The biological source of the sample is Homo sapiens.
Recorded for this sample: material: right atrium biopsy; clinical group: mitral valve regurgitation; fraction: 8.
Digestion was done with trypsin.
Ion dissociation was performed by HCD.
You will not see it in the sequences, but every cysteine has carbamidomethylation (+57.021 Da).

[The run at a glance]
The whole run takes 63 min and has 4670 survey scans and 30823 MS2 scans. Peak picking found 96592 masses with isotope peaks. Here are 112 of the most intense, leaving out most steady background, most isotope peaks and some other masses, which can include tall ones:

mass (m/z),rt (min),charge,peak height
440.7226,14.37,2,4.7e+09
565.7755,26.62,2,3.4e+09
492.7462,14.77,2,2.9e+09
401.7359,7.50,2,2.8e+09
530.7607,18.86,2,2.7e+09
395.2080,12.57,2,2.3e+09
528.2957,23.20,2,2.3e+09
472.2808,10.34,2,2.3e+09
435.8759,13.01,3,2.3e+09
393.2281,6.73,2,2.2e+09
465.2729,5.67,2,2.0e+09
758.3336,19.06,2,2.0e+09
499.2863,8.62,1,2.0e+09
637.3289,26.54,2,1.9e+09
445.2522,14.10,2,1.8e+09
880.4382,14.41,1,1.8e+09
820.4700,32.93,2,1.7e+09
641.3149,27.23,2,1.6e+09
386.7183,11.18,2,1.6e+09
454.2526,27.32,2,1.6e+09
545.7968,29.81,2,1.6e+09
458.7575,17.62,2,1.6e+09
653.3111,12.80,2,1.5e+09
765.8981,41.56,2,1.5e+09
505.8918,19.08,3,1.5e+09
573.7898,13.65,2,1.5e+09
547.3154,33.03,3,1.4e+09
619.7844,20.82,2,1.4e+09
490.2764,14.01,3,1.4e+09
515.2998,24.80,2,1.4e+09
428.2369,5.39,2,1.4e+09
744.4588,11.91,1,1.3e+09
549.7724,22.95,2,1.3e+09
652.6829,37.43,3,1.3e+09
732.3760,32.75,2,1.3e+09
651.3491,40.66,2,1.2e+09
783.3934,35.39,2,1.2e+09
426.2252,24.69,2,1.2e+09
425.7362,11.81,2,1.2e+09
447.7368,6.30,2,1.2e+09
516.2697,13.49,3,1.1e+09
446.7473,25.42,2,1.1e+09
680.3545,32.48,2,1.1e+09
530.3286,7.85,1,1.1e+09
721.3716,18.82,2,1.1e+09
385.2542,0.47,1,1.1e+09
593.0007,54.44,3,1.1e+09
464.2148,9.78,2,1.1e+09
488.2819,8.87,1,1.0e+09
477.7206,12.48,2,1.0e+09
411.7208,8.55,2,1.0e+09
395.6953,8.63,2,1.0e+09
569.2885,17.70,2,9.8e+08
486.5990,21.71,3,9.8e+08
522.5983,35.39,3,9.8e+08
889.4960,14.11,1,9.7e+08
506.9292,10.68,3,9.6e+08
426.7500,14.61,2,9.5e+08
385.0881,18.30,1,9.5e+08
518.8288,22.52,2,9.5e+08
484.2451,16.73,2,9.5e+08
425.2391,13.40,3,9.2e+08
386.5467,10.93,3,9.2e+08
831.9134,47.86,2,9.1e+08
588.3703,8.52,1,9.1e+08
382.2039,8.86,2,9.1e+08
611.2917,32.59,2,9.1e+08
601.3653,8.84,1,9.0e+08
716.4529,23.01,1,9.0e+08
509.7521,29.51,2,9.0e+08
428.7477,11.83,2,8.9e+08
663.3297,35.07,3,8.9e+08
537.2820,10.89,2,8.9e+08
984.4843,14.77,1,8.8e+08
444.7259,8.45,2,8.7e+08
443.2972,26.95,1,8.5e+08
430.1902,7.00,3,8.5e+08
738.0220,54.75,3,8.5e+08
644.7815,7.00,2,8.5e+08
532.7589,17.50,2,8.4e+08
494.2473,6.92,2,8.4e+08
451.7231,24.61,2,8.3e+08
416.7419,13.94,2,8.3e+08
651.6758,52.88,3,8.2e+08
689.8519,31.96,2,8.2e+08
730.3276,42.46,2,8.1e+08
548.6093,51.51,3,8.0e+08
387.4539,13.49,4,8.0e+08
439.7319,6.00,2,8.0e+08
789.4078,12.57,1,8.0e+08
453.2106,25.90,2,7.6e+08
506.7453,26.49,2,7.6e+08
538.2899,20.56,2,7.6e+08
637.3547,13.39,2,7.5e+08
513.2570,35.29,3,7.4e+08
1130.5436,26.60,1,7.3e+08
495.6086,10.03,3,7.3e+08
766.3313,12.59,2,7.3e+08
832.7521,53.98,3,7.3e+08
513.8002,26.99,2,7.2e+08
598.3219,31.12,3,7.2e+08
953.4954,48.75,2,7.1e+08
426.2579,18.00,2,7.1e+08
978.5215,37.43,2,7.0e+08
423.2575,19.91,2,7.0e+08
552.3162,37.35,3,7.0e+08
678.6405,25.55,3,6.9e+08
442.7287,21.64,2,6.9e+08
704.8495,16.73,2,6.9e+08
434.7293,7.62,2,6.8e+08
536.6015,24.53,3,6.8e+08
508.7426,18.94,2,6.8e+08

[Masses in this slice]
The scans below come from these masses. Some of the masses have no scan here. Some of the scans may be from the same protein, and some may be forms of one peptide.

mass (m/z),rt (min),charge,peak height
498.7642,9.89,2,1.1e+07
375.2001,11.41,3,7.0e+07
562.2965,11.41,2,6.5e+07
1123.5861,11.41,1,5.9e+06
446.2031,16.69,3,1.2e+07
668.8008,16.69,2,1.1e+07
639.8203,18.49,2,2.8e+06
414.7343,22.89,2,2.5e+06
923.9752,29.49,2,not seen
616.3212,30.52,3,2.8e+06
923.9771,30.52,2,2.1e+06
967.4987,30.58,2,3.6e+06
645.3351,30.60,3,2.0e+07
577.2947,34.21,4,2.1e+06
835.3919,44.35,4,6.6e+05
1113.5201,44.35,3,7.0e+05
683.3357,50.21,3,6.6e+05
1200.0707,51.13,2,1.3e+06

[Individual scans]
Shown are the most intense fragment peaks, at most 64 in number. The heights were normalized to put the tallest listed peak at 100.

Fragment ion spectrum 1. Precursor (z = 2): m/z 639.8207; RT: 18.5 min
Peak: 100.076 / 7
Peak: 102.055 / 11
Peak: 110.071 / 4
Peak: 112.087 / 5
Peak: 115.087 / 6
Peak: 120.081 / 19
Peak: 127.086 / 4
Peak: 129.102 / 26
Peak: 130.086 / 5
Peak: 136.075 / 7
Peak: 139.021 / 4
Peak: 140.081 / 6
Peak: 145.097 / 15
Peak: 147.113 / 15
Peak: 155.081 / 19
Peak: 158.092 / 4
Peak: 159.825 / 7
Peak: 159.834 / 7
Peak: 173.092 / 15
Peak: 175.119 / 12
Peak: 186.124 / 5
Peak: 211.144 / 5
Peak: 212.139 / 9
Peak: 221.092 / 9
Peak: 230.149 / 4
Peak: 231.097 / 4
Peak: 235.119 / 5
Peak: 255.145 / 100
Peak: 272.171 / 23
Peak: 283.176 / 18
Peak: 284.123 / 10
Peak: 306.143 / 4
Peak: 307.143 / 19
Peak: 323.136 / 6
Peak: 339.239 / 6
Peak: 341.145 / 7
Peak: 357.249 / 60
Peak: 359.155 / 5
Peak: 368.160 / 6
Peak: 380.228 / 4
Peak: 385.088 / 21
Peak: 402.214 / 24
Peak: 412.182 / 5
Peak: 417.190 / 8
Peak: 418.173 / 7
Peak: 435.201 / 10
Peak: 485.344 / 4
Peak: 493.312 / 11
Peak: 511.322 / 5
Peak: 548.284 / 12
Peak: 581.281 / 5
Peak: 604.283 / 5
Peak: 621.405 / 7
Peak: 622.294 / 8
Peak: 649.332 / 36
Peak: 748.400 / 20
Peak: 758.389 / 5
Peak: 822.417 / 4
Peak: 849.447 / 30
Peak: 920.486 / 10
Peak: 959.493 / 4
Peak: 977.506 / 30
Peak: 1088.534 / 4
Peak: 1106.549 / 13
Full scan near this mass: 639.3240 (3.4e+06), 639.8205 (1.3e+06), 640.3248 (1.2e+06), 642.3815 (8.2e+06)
Leading candidate: ATEGATVTLQCK
P(correct): 99%
Other candidates: none in contention
Protein: a variant or close relative of Obscurin (OBSCN, Q5VST9)
Fragment matches: immonium E at 102.055 | y1-H2O at 129.102 | y1-NH3 at 130.086 | a2 at 145.097 | y1 at 147.113 | b2-H2O at 155.081 | b2 at 173.092 | b3-H2O at 284.123 | y2 at 307.143 | b4-H2O at 341.145 | b4 at 359.155 | b5-H2O at 412.182 | y3-H2O at 417.190 | y3-NH3 at 418.173 | y3 at 435.201 | y4 at 548.284 | y5 at 649.332 | y6 at 748.400 | y7 at 849.447 | y8 at 920.486 | y9-H2O at 959.493 | y9 at 977.506 | y10-H2O at 1088.534 | y10 at 1106.549

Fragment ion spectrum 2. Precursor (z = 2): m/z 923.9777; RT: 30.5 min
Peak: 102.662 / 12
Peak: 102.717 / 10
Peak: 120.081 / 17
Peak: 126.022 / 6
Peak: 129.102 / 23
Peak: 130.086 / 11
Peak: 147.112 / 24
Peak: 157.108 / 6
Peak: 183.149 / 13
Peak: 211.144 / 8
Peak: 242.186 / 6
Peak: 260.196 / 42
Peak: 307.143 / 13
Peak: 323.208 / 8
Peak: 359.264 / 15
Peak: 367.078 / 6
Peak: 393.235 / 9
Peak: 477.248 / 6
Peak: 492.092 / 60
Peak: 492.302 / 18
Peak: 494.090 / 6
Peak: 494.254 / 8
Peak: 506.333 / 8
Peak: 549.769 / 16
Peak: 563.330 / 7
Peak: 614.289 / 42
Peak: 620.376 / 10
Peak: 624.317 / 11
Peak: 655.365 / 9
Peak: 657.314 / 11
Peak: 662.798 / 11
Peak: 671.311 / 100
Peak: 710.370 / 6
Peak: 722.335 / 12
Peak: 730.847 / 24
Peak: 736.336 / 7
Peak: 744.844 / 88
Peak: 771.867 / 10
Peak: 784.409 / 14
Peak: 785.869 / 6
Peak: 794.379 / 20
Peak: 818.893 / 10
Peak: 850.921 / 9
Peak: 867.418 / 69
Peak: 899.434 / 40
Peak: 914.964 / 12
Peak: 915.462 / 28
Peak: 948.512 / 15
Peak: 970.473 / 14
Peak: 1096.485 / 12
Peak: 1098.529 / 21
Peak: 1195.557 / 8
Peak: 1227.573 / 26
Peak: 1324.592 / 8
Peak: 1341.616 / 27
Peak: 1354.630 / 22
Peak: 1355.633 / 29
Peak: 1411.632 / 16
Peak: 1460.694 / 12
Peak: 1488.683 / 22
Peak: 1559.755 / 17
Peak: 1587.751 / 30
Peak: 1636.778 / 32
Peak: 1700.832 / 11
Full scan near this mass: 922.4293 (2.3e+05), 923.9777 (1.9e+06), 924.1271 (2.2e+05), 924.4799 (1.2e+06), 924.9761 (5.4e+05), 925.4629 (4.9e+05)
Leading candidate: RHVVYEDAQENFVLK
P(correct): 99%
Other candidates: none in contention
Protein: Obscurin (OBSCN, Q5VST9)
Fragment matches: immonium F at 120.081 | y1-H2O at 129.102 | y1-NH3 at 130.086 | y1 at 147.112 | y2-H2O at 242.186 | y2 at 260.196 | y3 at 359.264 | b3 at 393.235 | b4 at 492.302 | y4 at 506.333 | b9++ at 549.769 | b10++ at 614.289 | y5 at 620.376 | b5 at 655.365 | b11-NH3++ at 662.798 | b11++ at 671.311 | b12-NH3++ at 736.336 | b12++ at 744.844 | b6 at 784.409 | b13-NH3++ at 785.869 | b13++ at 794.379 | b14++ at 850.921 | b7 at 899.434 | parent-H2O++ at 914.964 | parent-NH3++ at 915.462 | y8 at 948.512 | b8 at 970.473 | b9 at 1098.529 | b10 at 1227.573 | b11-NH3 at 1324.592 | b11 at 1341.616 | y11 at 1355.633 | a12 at 1460.694 | b12 at 1488.683 | a13 at 1559.755 | b13 at 1587.751 | b14 at 1700.832

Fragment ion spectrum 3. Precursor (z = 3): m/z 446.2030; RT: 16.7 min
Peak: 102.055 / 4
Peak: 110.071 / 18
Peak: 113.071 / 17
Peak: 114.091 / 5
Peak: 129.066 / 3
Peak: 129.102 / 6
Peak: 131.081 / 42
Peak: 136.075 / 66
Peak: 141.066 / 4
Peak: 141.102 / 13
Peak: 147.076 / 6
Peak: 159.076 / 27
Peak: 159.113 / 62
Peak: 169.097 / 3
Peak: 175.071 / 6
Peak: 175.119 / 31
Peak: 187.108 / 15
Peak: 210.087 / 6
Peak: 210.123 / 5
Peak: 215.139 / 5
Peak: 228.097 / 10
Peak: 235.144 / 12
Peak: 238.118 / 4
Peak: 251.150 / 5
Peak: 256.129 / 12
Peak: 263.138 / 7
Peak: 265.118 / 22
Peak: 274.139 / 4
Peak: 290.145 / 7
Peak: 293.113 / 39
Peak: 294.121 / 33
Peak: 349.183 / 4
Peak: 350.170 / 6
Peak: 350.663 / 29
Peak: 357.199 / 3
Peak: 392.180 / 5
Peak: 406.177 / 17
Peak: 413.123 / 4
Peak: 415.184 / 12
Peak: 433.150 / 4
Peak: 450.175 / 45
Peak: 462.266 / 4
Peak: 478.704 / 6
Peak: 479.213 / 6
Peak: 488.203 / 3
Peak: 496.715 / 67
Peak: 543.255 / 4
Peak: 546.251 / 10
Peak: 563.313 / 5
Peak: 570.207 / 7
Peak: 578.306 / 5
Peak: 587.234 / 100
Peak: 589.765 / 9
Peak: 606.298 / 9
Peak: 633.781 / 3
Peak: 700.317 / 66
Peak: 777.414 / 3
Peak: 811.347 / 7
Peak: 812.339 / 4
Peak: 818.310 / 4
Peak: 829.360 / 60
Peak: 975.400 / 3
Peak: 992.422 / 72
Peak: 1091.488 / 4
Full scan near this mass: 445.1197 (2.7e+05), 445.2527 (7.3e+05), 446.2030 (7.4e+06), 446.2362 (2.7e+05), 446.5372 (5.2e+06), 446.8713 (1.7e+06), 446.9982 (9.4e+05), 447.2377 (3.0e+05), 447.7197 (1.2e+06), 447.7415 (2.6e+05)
Leading candidate: ASSVYEIHCDR
P(correct): 99%
Other candidates: none in contention
Protein: Obscurin (OBSCN, Q5VST9)
Fragment matches: immonium E at 102.055 | immonium H at 110.071 | a2 at 131.081 | immonium Y at 136.075 | b2-H2O at 141.066 | int SS-CO at 147.076 | b2 at 159.076 | int SV-CO at 159.113 | int SV-H2O at 169.097 | int SS at 175.071 | y1 at 175.119 | int SV at 187.108 | b3-H2O at 228.097 | int VY-CO at 235.144 | int IH at 251.150 | int SSV-H2O at 256.129 | int VY at 263.138 | int YE-CO at 265.118 | int SSV at 274.139 | y2 at 290.145 | int YE at 293.113 | y4++ at 294.121 | int SVY at 350.170 | y5++ at 350.663 | int VYE at 392.180 | y6-H2O++ at 406.177 | int HCD at 413.123 | y6++ at 415.184 | y3-NH3 at 433.150 | y3 at 450.175 | int SVYE at 479.213 | y7-NH3++ at 488.203 | y7++ at 496.715 | int YEIH at 543.255 | y8++ at 546.251 | y4-NH3 at 570.207 | y4 at 587.234 | y9++ at 589.765 | y5 at 700.317 | y6-H2O at 811.347 | y6-NH3 at 812.339 | y6 at 829.360 | y7-NH3 at 975.400 | y7 at 992.422 | y8 at 1091.488

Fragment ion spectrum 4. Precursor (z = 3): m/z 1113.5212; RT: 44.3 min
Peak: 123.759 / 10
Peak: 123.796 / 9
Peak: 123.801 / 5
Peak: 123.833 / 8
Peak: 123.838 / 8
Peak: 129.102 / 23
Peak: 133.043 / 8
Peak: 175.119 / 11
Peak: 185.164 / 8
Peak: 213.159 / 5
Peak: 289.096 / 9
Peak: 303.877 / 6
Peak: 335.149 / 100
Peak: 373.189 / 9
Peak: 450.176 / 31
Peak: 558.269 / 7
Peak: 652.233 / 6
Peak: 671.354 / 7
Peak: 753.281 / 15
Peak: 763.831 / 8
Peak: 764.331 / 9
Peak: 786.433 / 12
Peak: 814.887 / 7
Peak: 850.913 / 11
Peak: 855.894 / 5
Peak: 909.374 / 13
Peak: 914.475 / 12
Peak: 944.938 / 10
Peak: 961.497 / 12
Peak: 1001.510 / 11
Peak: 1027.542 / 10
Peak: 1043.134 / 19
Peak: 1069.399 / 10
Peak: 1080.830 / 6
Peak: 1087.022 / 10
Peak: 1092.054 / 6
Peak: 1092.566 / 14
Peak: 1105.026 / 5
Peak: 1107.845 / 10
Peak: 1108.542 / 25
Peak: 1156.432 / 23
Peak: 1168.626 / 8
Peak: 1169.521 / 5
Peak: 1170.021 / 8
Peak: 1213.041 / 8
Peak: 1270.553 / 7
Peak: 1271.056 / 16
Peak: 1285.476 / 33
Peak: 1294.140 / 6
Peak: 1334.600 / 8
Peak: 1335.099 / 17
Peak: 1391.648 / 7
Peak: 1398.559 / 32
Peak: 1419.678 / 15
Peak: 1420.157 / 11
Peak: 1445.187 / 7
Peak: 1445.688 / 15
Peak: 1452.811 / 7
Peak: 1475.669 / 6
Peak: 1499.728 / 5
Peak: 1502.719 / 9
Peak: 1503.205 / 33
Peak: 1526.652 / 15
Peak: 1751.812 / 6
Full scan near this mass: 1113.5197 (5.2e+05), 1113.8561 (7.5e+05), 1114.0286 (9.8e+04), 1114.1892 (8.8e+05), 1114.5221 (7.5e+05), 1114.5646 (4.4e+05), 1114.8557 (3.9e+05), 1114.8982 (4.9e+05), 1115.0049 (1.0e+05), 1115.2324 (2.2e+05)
Leading candidate: VLCQGLKDSPCQLEALKLESCGVTSDN[Deamidated]CR
P(correct): 99%
Other candidates: none in contention
Protein: Ribonuclease inhibitor (RNH1, P13489)
Fragment matches: immonium C(cam) at 133.043 | y1 at 175.119 | a2 at 185.164 | b2 at 213.159 | int CQ at 289.096 | y2 at 335.149 | b3 at 373.189 | y3 at 450.176 | b5 at 558.269 | y5 at 652.233 | b6 at 671.354 | y6 at 753.281 | y13++ at 763.831 | y13++ M+1 at 764.331 | b14++ at 814.887 | y15++ at 855.894 | y8 at 909.374 | b8 at 914.475 | b9 at 1001.510 | b18++ at 1027.542 | y9 at 1069.399 | b19++ at 1092.054 | parent-NH3+++ at 1107.845 | y10 at 1156.432 | y20++ at 1169.521 | y20++ M+1 at 1170.021 | y21++ at 1213.041 | y22++ at 1270.553 | y22++ M+1 at 1271.056 | y11 at 1285.476 | y23++ at 1334.600 | y23++ M+1 at 1335.099 | y12 at 1398.559 | b26++ at 1445.187 | b26++ M+1 at 1445.688 | b13 at 1499.728 | y13 at 1526.652

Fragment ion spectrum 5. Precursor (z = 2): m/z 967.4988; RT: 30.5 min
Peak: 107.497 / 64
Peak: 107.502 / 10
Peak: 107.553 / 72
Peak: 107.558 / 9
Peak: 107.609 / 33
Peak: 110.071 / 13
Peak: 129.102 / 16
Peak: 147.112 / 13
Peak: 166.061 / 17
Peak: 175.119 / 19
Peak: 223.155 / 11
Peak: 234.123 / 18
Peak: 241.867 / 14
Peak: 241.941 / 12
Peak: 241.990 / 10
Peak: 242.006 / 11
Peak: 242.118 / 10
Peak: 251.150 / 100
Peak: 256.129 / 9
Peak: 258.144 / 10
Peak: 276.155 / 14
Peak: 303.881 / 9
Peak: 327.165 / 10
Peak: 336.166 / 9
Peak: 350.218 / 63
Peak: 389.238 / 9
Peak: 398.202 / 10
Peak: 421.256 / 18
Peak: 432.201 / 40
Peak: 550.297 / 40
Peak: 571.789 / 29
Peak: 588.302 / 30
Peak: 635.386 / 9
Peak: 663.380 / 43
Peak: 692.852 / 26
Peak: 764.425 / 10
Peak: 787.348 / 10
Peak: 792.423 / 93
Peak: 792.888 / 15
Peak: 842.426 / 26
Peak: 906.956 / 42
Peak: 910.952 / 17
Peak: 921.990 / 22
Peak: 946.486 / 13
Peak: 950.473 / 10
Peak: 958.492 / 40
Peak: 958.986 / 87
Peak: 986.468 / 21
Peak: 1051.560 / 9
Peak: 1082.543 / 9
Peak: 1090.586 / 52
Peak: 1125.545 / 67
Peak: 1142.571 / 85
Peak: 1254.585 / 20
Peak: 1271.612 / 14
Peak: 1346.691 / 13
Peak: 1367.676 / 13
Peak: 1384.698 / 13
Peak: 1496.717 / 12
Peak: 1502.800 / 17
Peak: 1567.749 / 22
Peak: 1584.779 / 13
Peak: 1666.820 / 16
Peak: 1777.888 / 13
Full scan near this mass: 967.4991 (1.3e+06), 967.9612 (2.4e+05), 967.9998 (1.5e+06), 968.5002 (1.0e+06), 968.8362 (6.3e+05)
Leading candidate: LHVAELEPQISERPCR
P(correct): 99%
Other candidates: none in contention
Protein: Obscurin (OBSCN, Q5VST9)
Fragment matches: immonium H at 110.071 | y1 at 175.119 | a2 at 223.155 | b2 at 251.150 | b3 at 350.218 | b4 at 421.256 | y3 at 432.201 | b5 at 550.297 | y9++ at 571.789 | y4 at 588.302 | a6 at 635.386 | b6 at 663.380 | y11++ at 692.852 | a7 at 764.425 | y6-NH3 at 787.348 | b7 at 792.423 | y13++ at 792.888 | y14++ at 842.426 | y15++ at 910.952 | parent-H2O++ at 958.492 | parent-NH3++ at 958.986 | y9-NH3 at 1125.545 | y9 at 1142.571 | y10-NH3 at 1254.585 | y10 at 1271.612 | b12 at 1346.691 | y11-NH3 at 1367.676 | y11 at 1384.698 | y12-NH3 at 1496.717 | b13 at 1502.800 | y13-NH3 at 1567.749 | y13 at 1584.779 | y14-NH3 at 1666.820

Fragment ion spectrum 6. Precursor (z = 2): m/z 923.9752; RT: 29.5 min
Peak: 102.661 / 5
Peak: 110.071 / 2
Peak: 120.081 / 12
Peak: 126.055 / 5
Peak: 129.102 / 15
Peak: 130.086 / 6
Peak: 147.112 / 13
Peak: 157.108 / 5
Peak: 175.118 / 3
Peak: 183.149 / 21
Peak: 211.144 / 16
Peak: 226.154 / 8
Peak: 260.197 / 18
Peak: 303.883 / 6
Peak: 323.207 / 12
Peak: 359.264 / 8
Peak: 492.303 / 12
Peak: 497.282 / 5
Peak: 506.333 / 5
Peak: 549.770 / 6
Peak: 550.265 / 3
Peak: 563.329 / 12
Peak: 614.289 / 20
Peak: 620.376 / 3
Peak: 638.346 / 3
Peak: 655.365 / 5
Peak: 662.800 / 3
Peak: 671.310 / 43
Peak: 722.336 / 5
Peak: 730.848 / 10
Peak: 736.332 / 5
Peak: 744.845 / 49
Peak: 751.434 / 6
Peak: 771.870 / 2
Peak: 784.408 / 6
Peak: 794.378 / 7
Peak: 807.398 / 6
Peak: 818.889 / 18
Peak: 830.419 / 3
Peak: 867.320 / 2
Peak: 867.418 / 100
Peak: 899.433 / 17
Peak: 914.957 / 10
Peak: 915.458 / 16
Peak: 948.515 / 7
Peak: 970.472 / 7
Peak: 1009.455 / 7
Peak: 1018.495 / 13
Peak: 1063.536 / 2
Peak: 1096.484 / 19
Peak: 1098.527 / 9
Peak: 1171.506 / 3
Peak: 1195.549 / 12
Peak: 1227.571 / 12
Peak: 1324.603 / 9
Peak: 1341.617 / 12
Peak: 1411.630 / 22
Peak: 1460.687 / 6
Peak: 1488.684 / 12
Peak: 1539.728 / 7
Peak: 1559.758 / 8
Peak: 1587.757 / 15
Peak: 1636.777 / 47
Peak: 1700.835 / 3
The same precursor as scan 2. Recurring here: that scan's b13++, b14, y1, y2, y3, y4, y5 and y8.
Leading candidate: RHVVYEDAQENFVLK
P(correct): 99%
Other candidates: none in contention
Protein: Obscurin (OBSCN, Q5VST9)
Fragment matches: immonium H at 110.071 | immonium F at 120.081 | y1-H2O at 129.102 | y1-NH3 at 130.086 | y1 at 147.112 | y2 at 260.197 | y3 at 359.264 | b4 at 492.303 | y4 at 506.333 | b9++ at 549.770 | b10++ at 614.289 | y5 at 620.376 | b5 at 655.365 | b11-NH3++ at 662.800 | b11++ at 671.310 | b12-NH3++ at 736.332 | b12++ at 744.845 | b6 at 784.408 | b13++ at 794.378 | b7 at 899.433 | parent-NH3++ at 915.458 | y8 at 948.515 | b8 at 970.472 | y9 at 1063.536 | b9 at 1098.527 | b10 at 1227.571 | b11 at 1341.617 | a12 at 1460.687 | b12 at 1488.684 | a13 at 1559.758 | b13 at 1587.757 | b14 at 1700.835

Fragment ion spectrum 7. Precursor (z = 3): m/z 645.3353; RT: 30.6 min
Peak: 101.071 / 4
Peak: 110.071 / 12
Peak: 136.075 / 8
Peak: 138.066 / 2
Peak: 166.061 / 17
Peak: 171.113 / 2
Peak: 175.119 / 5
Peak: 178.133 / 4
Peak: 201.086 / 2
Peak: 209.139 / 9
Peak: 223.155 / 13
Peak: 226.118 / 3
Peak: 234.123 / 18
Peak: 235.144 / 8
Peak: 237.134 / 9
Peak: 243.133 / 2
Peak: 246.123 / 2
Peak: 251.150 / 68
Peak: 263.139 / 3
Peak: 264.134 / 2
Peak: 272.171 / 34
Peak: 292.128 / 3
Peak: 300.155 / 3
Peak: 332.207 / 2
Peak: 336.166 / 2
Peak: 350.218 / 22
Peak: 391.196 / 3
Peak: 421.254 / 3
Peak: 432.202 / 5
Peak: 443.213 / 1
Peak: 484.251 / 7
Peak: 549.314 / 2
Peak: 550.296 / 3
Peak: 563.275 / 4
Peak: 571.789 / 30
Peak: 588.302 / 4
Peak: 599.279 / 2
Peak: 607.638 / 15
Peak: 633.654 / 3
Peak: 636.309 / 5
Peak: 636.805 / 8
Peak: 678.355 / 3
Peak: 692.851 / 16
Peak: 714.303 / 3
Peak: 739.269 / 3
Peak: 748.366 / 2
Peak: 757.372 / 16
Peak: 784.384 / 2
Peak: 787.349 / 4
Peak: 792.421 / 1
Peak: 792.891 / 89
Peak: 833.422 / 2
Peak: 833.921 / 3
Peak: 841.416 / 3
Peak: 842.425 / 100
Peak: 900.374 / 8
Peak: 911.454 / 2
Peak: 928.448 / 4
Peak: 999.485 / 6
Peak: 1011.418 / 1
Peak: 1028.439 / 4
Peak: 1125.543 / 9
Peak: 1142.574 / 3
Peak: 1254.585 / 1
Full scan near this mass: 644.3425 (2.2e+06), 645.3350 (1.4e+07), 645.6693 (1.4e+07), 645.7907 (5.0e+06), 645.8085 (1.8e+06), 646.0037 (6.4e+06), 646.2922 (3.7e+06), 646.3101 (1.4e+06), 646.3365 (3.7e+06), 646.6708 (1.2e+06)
The same neutral mass as scan 5, at another charge and at about the same time. Shared peaks include scan 5's y1, y3, y4, y9, y9++, y11++, y13++ and y14++.
Leading candidate: LHVAELEPQISERPCR
P(correct): 99%
Other candidates: none in contention
Protein: Obscurin (OBSCN, Q5VST9)
Fragment matches: immonium Q at 101.071 | immonium H at 110.071 | int VA at 171.113 | y1 at 175.119 | int AE at 201.086 | int HV-CO at 209.139 | a2 at 223.155 | int PQ at 226.118 | int HV at 237.134 | int EL at 243.133 | b2 at 251.150 | int VAE at 300.155 | b3-H2O at 332.207 | b3 at 350.218 | b4 at 421.254 | y3 at 432.202 | int AELE at 443.213 | b5 at 550.296 | y9-NH3++ at 563.275 | y9++ at 571.789 | y4 at 588.302 | y15+++ at 607.638 | y10++ at 636.309 | y11++ at 692.851 | y12-H2O++ at 748.366 | y12++ at 757.372 | y13-NH3++ at 784.384 | y6-NH3 at 787.349 | b7 at 792.421 | y13++ at 792.891 | y14-H2O++ at 833.422 | y14-H2O++ M+1 at 833.921 | y14++ at 842.425 | y9-NH3 at 1125.543 | y9 at 1142.574 | y10-NH3 at 1254.585
Apparently also in the isolation window: VYQWDDPDPR (2+, m/z 645.79): b2 at 263.139 | y2 at 272.171 | b3 at 391.196 | y4 at 484.251 | y5 at 599.279 | y6 at 714.303 | y8 at 1028.439

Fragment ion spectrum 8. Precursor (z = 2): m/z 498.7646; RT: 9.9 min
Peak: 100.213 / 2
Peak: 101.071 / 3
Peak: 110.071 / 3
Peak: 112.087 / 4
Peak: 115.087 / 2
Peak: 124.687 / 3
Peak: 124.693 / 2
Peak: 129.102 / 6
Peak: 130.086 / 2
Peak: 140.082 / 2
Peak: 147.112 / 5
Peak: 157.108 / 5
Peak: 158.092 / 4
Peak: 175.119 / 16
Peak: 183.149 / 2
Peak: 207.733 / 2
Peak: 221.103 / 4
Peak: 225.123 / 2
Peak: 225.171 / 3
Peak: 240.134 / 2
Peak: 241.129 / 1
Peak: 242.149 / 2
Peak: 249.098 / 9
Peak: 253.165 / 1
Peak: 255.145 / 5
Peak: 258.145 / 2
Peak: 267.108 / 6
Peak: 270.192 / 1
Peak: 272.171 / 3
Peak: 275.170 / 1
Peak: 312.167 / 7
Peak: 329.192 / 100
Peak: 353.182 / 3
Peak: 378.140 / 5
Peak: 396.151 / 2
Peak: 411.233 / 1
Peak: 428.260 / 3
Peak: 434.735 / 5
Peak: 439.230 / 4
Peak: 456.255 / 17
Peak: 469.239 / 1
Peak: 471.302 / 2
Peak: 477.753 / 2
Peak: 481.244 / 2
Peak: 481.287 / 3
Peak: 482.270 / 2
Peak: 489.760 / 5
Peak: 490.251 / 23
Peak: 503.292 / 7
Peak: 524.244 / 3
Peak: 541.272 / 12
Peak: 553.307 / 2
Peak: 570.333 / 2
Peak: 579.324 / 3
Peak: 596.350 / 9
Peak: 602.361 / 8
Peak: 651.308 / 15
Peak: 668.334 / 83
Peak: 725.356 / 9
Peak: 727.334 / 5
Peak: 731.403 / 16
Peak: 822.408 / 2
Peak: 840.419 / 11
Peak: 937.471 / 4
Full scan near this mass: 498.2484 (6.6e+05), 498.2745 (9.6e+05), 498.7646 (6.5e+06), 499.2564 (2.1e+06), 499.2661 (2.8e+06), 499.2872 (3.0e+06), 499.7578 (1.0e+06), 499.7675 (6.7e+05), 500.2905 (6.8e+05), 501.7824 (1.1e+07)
Leading candidate: RLGEPDGPR
P(correct): 99%
Other candidates: none in contention
Protein: Obscurin (OBSCN, Q5VST9)
Fragment matches: immonium R-NH3 at 112.087 | y1-H2O at 157.108 | y1-NH3 at 158.092 | y1 at 175.119 | b2-NH3 at 253.165 | y2-NH3 at 255.145 | b2 at 270.192 | y2 at 272.171 | y3-NH3 at 312.167 | y3 at 329.192 | a4 at 428.260 | b4-NH3 at 439.230 | b4 at 456.255 | parent-H2O++ at 489.760 | parent-NH3++ at 490.251 | y5-NH3 at 524.244 | y5 at 541.272 | b5 at 553.307 | b6-NH3 at 651.308 | b6 at 668.334 | b7 at 725.356 | y7 at 727.334 | b8 at 822.408 | y8 at 840.419

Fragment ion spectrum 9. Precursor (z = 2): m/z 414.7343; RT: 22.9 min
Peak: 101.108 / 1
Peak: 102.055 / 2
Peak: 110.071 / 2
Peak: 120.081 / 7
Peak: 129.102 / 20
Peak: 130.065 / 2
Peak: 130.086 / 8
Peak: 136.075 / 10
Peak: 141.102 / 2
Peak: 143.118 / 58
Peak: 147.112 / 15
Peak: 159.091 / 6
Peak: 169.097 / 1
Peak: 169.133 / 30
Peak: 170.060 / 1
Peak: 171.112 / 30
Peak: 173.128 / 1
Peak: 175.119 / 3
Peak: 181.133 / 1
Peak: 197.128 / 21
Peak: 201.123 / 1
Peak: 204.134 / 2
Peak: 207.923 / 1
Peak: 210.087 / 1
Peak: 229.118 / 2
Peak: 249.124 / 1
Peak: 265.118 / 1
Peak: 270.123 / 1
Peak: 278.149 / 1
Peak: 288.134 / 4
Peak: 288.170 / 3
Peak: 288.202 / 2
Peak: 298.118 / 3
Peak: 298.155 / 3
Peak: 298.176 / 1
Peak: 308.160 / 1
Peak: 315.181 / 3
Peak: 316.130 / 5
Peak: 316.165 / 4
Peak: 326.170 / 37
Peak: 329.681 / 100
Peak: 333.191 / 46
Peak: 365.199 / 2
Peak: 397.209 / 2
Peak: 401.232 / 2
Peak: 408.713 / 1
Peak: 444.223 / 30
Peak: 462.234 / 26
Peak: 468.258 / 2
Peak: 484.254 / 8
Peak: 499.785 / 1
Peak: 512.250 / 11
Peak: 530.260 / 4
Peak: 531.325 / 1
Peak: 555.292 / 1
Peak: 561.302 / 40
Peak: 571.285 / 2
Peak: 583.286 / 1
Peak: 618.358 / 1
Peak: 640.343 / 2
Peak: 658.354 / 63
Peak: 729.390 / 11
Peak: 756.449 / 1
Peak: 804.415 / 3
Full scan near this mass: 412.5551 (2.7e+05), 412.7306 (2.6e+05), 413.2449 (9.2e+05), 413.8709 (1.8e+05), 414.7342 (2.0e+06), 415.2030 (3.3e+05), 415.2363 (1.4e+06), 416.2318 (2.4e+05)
Leading candidate: VAPVEWK
P(correct): 99%
Other candidates: none in contention
Protein: a variant or close relative of Obscurin (OBSCN, Q5VST9)
Fragment matches: immonium K at 101.108 | immonium E at 102.055 | y1-H2O at 129.102 | y1-NH3 at 130.086 | int AP-CO at 141.102 | a2 at 143.118 | y1 at 147.112 | immonium W at 159.091 | int AP at 169.097 | int PV-CO at 169.133 | b2 at 171.112 | int PV at 197.128 | int VE-CO at 201.123 | int VE at 229.118 | int EW-CO at 288.134 | int EW-H2O at 298.118 | int PVE-H2O at 308.160 | y2-H2O at 315.181 | int EW at 316.130 | y2-NH3 at 316.165 | int PVE at 326.170 | y5++ at 329.681 | y2 at 333.191 | y6++ at 365.199 | int APVE at 397.209 | y3-H2O at 444.223 | y3 at 462.234 | int PVEW at 512.250 | y4 at 561.302 | y5-H2O at 640.343 | y5 at 658.354 | y6 at 729.390

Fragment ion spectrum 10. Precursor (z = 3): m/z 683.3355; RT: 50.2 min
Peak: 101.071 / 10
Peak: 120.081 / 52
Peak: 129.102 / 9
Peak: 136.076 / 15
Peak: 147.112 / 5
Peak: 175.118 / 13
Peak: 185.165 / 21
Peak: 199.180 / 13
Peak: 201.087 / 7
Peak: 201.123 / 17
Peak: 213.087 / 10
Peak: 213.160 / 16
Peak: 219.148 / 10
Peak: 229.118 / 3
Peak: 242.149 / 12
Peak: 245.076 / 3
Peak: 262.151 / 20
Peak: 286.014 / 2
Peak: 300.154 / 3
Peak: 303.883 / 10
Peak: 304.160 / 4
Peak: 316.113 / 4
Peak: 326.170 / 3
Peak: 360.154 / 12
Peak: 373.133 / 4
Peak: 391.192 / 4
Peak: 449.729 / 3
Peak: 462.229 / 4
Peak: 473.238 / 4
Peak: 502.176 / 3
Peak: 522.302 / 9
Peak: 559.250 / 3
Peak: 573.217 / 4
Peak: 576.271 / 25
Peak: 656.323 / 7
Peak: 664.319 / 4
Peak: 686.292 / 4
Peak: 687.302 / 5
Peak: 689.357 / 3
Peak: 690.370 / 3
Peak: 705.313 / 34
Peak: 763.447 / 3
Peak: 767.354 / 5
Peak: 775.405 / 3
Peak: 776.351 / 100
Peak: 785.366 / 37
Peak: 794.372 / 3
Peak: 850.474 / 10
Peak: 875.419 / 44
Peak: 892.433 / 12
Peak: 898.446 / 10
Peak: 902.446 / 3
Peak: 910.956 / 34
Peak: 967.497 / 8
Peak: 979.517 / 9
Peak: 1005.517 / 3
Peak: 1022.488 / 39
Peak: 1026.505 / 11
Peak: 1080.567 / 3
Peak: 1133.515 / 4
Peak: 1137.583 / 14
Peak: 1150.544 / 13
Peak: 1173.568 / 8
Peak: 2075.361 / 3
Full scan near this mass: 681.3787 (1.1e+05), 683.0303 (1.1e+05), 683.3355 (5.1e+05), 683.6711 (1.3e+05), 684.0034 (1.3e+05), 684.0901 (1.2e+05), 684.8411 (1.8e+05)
Leading candidate: VLAEDAGEIQFVAENAESR
P(correct): 99%
Other candidates: none in contention
Protein: Obscurin (OBSCN, Q5VST9)
Fragment matches: immonium Q at 101.071 | immonium F at 120.081 | y1 at 175.118 | a2 at 185.165 | int AE at 201.087 | b2 at 213.160 | int IQ at 242.149 | int ED at 245.076 | y2 at 262.151 | int GEI at 300.154 | int AED at 316.113 | int EDAG at 373.133 | y3 at 391.192 | y4 at 462.229 | y5-NH3 at 559.250 | y5 at 576.271 | b7 at 656.323 | y6-H2O at 687.302 | y6 at 705.313 | b8-H2O at 767.354 | y7 at 776.351 | b8 at 785.366 | y8 at 875.419 | b9 at 898.446 | y9 at 1022.488 | b10 at 1026.505 | y10-NH3 at 1133.515 | y10 at 1150.544 | b11 at 1173.568

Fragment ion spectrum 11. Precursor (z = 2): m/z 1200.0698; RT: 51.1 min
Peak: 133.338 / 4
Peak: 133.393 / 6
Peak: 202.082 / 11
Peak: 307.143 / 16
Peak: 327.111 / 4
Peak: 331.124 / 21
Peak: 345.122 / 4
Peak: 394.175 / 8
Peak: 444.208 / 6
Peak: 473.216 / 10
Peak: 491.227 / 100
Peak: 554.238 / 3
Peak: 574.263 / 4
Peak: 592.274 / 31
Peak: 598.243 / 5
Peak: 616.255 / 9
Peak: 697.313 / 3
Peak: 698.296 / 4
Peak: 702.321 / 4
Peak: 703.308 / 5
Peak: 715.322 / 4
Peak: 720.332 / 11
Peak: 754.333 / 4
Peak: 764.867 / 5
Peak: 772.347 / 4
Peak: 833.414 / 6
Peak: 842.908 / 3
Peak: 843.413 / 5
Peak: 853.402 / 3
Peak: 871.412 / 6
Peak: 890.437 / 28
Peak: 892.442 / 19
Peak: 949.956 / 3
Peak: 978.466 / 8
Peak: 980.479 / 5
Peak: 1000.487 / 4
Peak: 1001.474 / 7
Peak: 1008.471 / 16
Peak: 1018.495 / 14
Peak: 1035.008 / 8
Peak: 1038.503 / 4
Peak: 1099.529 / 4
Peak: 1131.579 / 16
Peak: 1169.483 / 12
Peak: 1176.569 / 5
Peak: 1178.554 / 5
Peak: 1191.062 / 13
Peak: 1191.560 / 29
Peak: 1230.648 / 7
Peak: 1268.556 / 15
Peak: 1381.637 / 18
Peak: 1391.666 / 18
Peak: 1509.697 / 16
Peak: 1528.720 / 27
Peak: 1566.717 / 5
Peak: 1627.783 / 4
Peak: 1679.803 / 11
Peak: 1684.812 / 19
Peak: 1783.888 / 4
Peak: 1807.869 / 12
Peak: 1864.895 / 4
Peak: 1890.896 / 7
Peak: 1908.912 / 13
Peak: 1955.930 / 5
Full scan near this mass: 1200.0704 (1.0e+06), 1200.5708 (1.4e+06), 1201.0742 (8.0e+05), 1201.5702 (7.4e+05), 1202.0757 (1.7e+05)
Leading candidate: no reliable match

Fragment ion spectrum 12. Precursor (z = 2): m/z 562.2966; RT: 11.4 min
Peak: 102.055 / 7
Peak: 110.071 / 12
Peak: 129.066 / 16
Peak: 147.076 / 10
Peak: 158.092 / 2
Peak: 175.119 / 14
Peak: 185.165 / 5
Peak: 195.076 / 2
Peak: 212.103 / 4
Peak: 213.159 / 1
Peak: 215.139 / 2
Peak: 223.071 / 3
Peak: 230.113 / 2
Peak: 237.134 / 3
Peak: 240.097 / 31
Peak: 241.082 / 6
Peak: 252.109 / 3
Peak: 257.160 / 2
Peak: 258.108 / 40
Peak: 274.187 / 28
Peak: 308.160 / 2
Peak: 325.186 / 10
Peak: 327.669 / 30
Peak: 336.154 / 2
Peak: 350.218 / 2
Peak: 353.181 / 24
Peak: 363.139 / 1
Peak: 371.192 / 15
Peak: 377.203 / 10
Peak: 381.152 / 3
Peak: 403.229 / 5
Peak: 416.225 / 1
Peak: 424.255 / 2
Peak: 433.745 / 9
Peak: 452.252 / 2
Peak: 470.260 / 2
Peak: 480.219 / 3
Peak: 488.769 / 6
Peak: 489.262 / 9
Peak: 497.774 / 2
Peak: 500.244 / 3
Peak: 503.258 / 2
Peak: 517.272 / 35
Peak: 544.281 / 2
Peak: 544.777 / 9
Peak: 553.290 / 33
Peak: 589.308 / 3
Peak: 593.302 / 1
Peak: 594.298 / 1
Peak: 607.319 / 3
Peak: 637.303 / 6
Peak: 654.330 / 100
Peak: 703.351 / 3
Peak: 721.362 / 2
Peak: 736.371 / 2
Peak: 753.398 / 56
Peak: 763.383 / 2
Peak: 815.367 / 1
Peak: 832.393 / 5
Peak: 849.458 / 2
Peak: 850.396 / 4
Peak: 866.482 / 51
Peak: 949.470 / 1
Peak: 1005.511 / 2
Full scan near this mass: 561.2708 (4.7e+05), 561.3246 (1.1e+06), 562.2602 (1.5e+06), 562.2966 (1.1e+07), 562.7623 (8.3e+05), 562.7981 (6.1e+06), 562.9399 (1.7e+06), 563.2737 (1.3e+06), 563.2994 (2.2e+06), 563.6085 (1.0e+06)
Leading candidate: EQLVHNEVR
P(correct): 99%
Other candidates: none in contention
Protein: Obscurin (OBSCN, Q5VST9)
Fragment matches: a1 at 102.055 | immonium H at 110.071 | y1-NH3 at 158.092 | y1 at 175.119 | int LV-CO at 185.165 | int LV at 213.159 | a2 at 230.113 | int VH at 237.134 | b2-H2O at 240.097 | b2-NH3 at 241.082 | int HN at 252.109 | y2-NH3 at 257.160 | b2 at 258.108 | y2 at 274.187 | y5++ at 327.669 | int LVH at 350.218 | b3-H2O at 353.181 | int HNE-H2O at 363.139 | b3 at 371.192 | y6++ at 377.203 | int HNE at 381.152 | y3 at 403.229 | y7++ at 433.745 | b4-H2O at 452.252 | b4 at 470.260 | int VHNE at 480.219 | y8-H2O++ at 488.769 | y8-NH3++ at 489.262 | y8++ at 497.774 | y4-NH3 at 500.244 | y4 at 517.272 | parent-H2O++ at 553.290 | b5-H2O at 589.308 | b5 at 607.319 | y5-NH3 at 637.303 | y5 at 654.330 | b6-H2O at 703.351 | b6 at 721.362 | y6-NH3 at 736.371 | y6 at 753.398 | b7-H2O at 832.393 | y7-NH3 at 849.458 | b7 at 850.396 | y7 at 866.482 | b8 at 949.470

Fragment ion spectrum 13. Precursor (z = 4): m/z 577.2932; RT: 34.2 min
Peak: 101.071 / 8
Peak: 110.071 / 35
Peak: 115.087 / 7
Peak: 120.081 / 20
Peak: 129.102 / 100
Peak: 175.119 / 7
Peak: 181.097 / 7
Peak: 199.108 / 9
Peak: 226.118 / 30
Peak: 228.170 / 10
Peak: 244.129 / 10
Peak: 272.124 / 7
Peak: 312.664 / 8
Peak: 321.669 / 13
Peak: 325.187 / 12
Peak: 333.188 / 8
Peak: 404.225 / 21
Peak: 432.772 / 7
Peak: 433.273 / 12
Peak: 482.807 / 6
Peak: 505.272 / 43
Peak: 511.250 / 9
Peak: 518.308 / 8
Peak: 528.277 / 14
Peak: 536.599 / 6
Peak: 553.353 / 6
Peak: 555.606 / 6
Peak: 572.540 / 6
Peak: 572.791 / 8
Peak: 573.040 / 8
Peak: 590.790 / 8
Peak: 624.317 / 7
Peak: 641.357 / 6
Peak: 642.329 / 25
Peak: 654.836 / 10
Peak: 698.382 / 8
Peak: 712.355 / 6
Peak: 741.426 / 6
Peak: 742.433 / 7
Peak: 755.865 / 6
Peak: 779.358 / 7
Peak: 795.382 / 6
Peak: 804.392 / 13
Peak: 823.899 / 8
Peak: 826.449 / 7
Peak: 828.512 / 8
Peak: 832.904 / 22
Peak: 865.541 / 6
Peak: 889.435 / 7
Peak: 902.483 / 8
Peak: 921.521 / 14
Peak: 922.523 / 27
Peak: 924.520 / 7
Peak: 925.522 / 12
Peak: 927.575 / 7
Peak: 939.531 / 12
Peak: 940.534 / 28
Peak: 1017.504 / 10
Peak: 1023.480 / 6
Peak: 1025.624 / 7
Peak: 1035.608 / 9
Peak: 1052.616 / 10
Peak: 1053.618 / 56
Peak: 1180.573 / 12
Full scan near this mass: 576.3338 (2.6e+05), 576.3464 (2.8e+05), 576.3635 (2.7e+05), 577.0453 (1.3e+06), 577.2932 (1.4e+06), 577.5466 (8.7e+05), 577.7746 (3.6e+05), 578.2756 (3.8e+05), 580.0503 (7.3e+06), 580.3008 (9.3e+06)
Leading candidate: KDGVQLGPSDKYDFLHTAGTR selected as M+1
P(correct): 99%
Other candidates: none in contention
Protein: Obscurin (OBSCN, Q5VST9)
Fragment matches: immonium Q at 101.071 | immonium H at 110.071 | immonium F at 120.081 | y1 at 175.119 | b2-H2O at 226.118 | b2 at 244.129 | int DGV at 272.124 | y6-H2O++ at 312.664 | y6++ at 321.669 | y3 at 333.188 | y4 at 404.225 | y5 at 505.272 | b5-NH3 at 511.250 | b5 at 528.277 | y14+++ at 536.599 | y15+++ at 555.606 | parent-H2O++++ at 572.540 | parent-NH3++++ at 572.791 | parent-NH3++++ M+1 at 573.040 | y10++ at 590.790 | y6-H2O at 624.317 | b6 at 641.357 | y6 at 642.329 | y11++ at 654.836 | b7 at 698.382 | y12++ at 712.355 | y13++ at 755.865 | y14-H2O++ at 795.382 | y14++ at 804.392 | b15-NH3++ at 823.899 | y15++ at 832.904 | y8 at 902.483 | y9 at 1017.504 | y10 at 1180.573

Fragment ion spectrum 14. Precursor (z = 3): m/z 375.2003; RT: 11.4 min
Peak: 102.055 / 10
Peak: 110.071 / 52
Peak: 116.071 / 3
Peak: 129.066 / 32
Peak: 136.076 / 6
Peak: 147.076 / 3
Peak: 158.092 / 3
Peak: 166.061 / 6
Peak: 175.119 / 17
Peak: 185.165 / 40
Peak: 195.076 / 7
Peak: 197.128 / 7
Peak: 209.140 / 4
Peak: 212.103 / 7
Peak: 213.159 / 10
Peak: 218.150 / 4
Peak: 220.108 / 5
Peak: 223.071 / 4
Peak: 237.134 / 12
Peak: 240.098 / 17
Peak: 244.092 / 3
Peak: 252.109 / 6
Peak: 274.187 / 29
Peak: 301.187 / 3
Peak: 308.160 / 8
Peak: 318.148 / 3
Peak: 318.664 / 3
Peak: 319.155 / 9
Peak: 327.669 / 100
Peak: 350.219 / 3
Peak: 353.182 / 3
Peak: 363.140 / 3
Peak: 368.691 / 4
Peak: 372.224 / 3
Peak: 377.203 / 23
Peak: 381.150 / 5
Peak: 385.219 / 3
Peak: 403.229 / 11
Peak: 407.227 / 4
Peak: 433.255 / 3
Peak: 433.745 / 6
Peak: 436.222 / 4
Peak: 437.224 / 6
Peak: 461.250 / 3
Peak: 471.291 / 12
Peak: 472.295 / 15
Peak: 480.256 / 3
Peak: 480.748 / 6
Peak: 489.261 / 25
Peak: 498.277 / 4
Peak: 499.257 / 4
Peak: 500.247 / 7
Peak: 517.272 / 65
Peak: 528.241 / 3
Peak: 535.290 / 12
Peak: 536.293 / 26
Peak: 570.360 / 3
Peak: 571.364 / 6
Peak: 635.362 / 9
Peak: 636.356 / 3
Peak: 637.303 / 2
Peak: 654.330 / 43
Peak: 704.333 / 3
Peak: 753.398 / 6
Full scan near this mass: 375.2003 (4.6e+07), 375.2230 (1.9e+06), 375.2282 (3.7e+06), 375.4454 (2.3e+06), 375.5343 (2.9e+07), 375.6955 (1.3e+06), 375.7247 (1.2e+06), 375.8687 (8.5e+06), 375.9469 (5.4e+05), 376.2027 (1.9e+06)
The same neutral mass as scan 12, in a different charge state and at about the same time. Recurring here: that scan's y2, y3, y4, y5, y5++, y6, y6++ and y7++.
Leading candidate: EQLVHNEVR
P(correct): 99%
Other candidates: none in contention
Protein: Obscurin (OBSCN, Q5VST9)
Fragment matches: a1 at 102.055 | immonium H at 110.071 | y1-NH3 at 158.092 | y1 at 175.119 | int LV-CO at 185.165 | int VH-CO at 209.140 | int LV at 213.159 | int VH at 237.134 | b2-H2O at 240.098 | int NE at 244.092 | int HN at 252.109 | y2 at 274.187 | y5-H2O++ at 318.664 | y5-NH3++ at 319.155 | y5++ at 327.669 | int LVH at 350.219 | b3-H2O at 353.182 | int HNE-H2O at 363.140 | y6-NH3++ at 368.691 | y6++ at 377.203 | int HNE at 381.150 | y3-H2O at 385.219 | y3 at 403.229 | y7++ at 433.745 | y8-NH3++ at 489.261 | y4-H2O at 499.257 | y4-NH3 at 500.247 | y4 at 517.272 | y5-NH3 at 637.303 | y5 at 654.330 | b6-NH3 at 704.333 | y6 at 753.398

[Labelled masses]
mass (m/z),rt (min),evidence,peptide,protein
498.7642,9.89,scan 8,RLGEPDGPR,OBSCN
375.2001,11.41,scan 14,EQLVHNEVR,OBSCN
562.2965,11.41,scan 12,EQLVHNEVR,OBSCN
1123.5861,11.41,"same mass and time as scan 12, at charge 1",EQLVHNEVR,OBSCN
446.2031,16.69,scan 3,ASSVYEIHCDR,OBSCN
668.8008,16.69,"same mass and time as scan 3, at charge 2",ASSVYEIHCDR,OBSCN
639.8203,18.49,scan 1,ATEGATVTLQCK,a variant or close relative of OBSCN
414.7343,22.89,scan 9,VAPVEWK,a variant or close relative of OBSCN
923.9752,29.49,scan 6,RHVVYEDAQENFVLK,OBSCN
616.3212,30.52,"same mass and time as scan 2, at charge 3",RHVVYEDAQENFVLK,OBSCN
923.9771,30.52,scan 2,RHVVYEDAQENFVLK,OBSCN
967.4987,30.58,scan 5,LHVAELEPQISERPCR,OBSCN
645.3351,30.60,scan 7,LHVAELEPQISERPCR,OBSCN
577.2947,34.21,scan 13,KDGVQLGPSDKYDFLHTAGTR selected as M+1,OBSCN
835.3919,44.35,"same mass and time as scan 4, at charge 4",VLCQGLKDSPCQLEALKLESCGVTSDN[Deamidated]CR,RNH1
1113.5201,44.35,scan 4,VLCQGLKDSPCQLEALKLESCGVTSDN[Deamidated]CR,RNH1
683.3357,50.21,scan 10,VLAEDAGEIQFVAENAESR,OBSCN
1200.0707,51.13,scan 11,unknown,-

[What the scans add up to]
- Scans 1, 2, 3, 5, 6, 7, 8, 9, 10, 12, 13 and 14: 9 peptides of Obscurin (OBSCN, Q5VST9) or of its close relatives.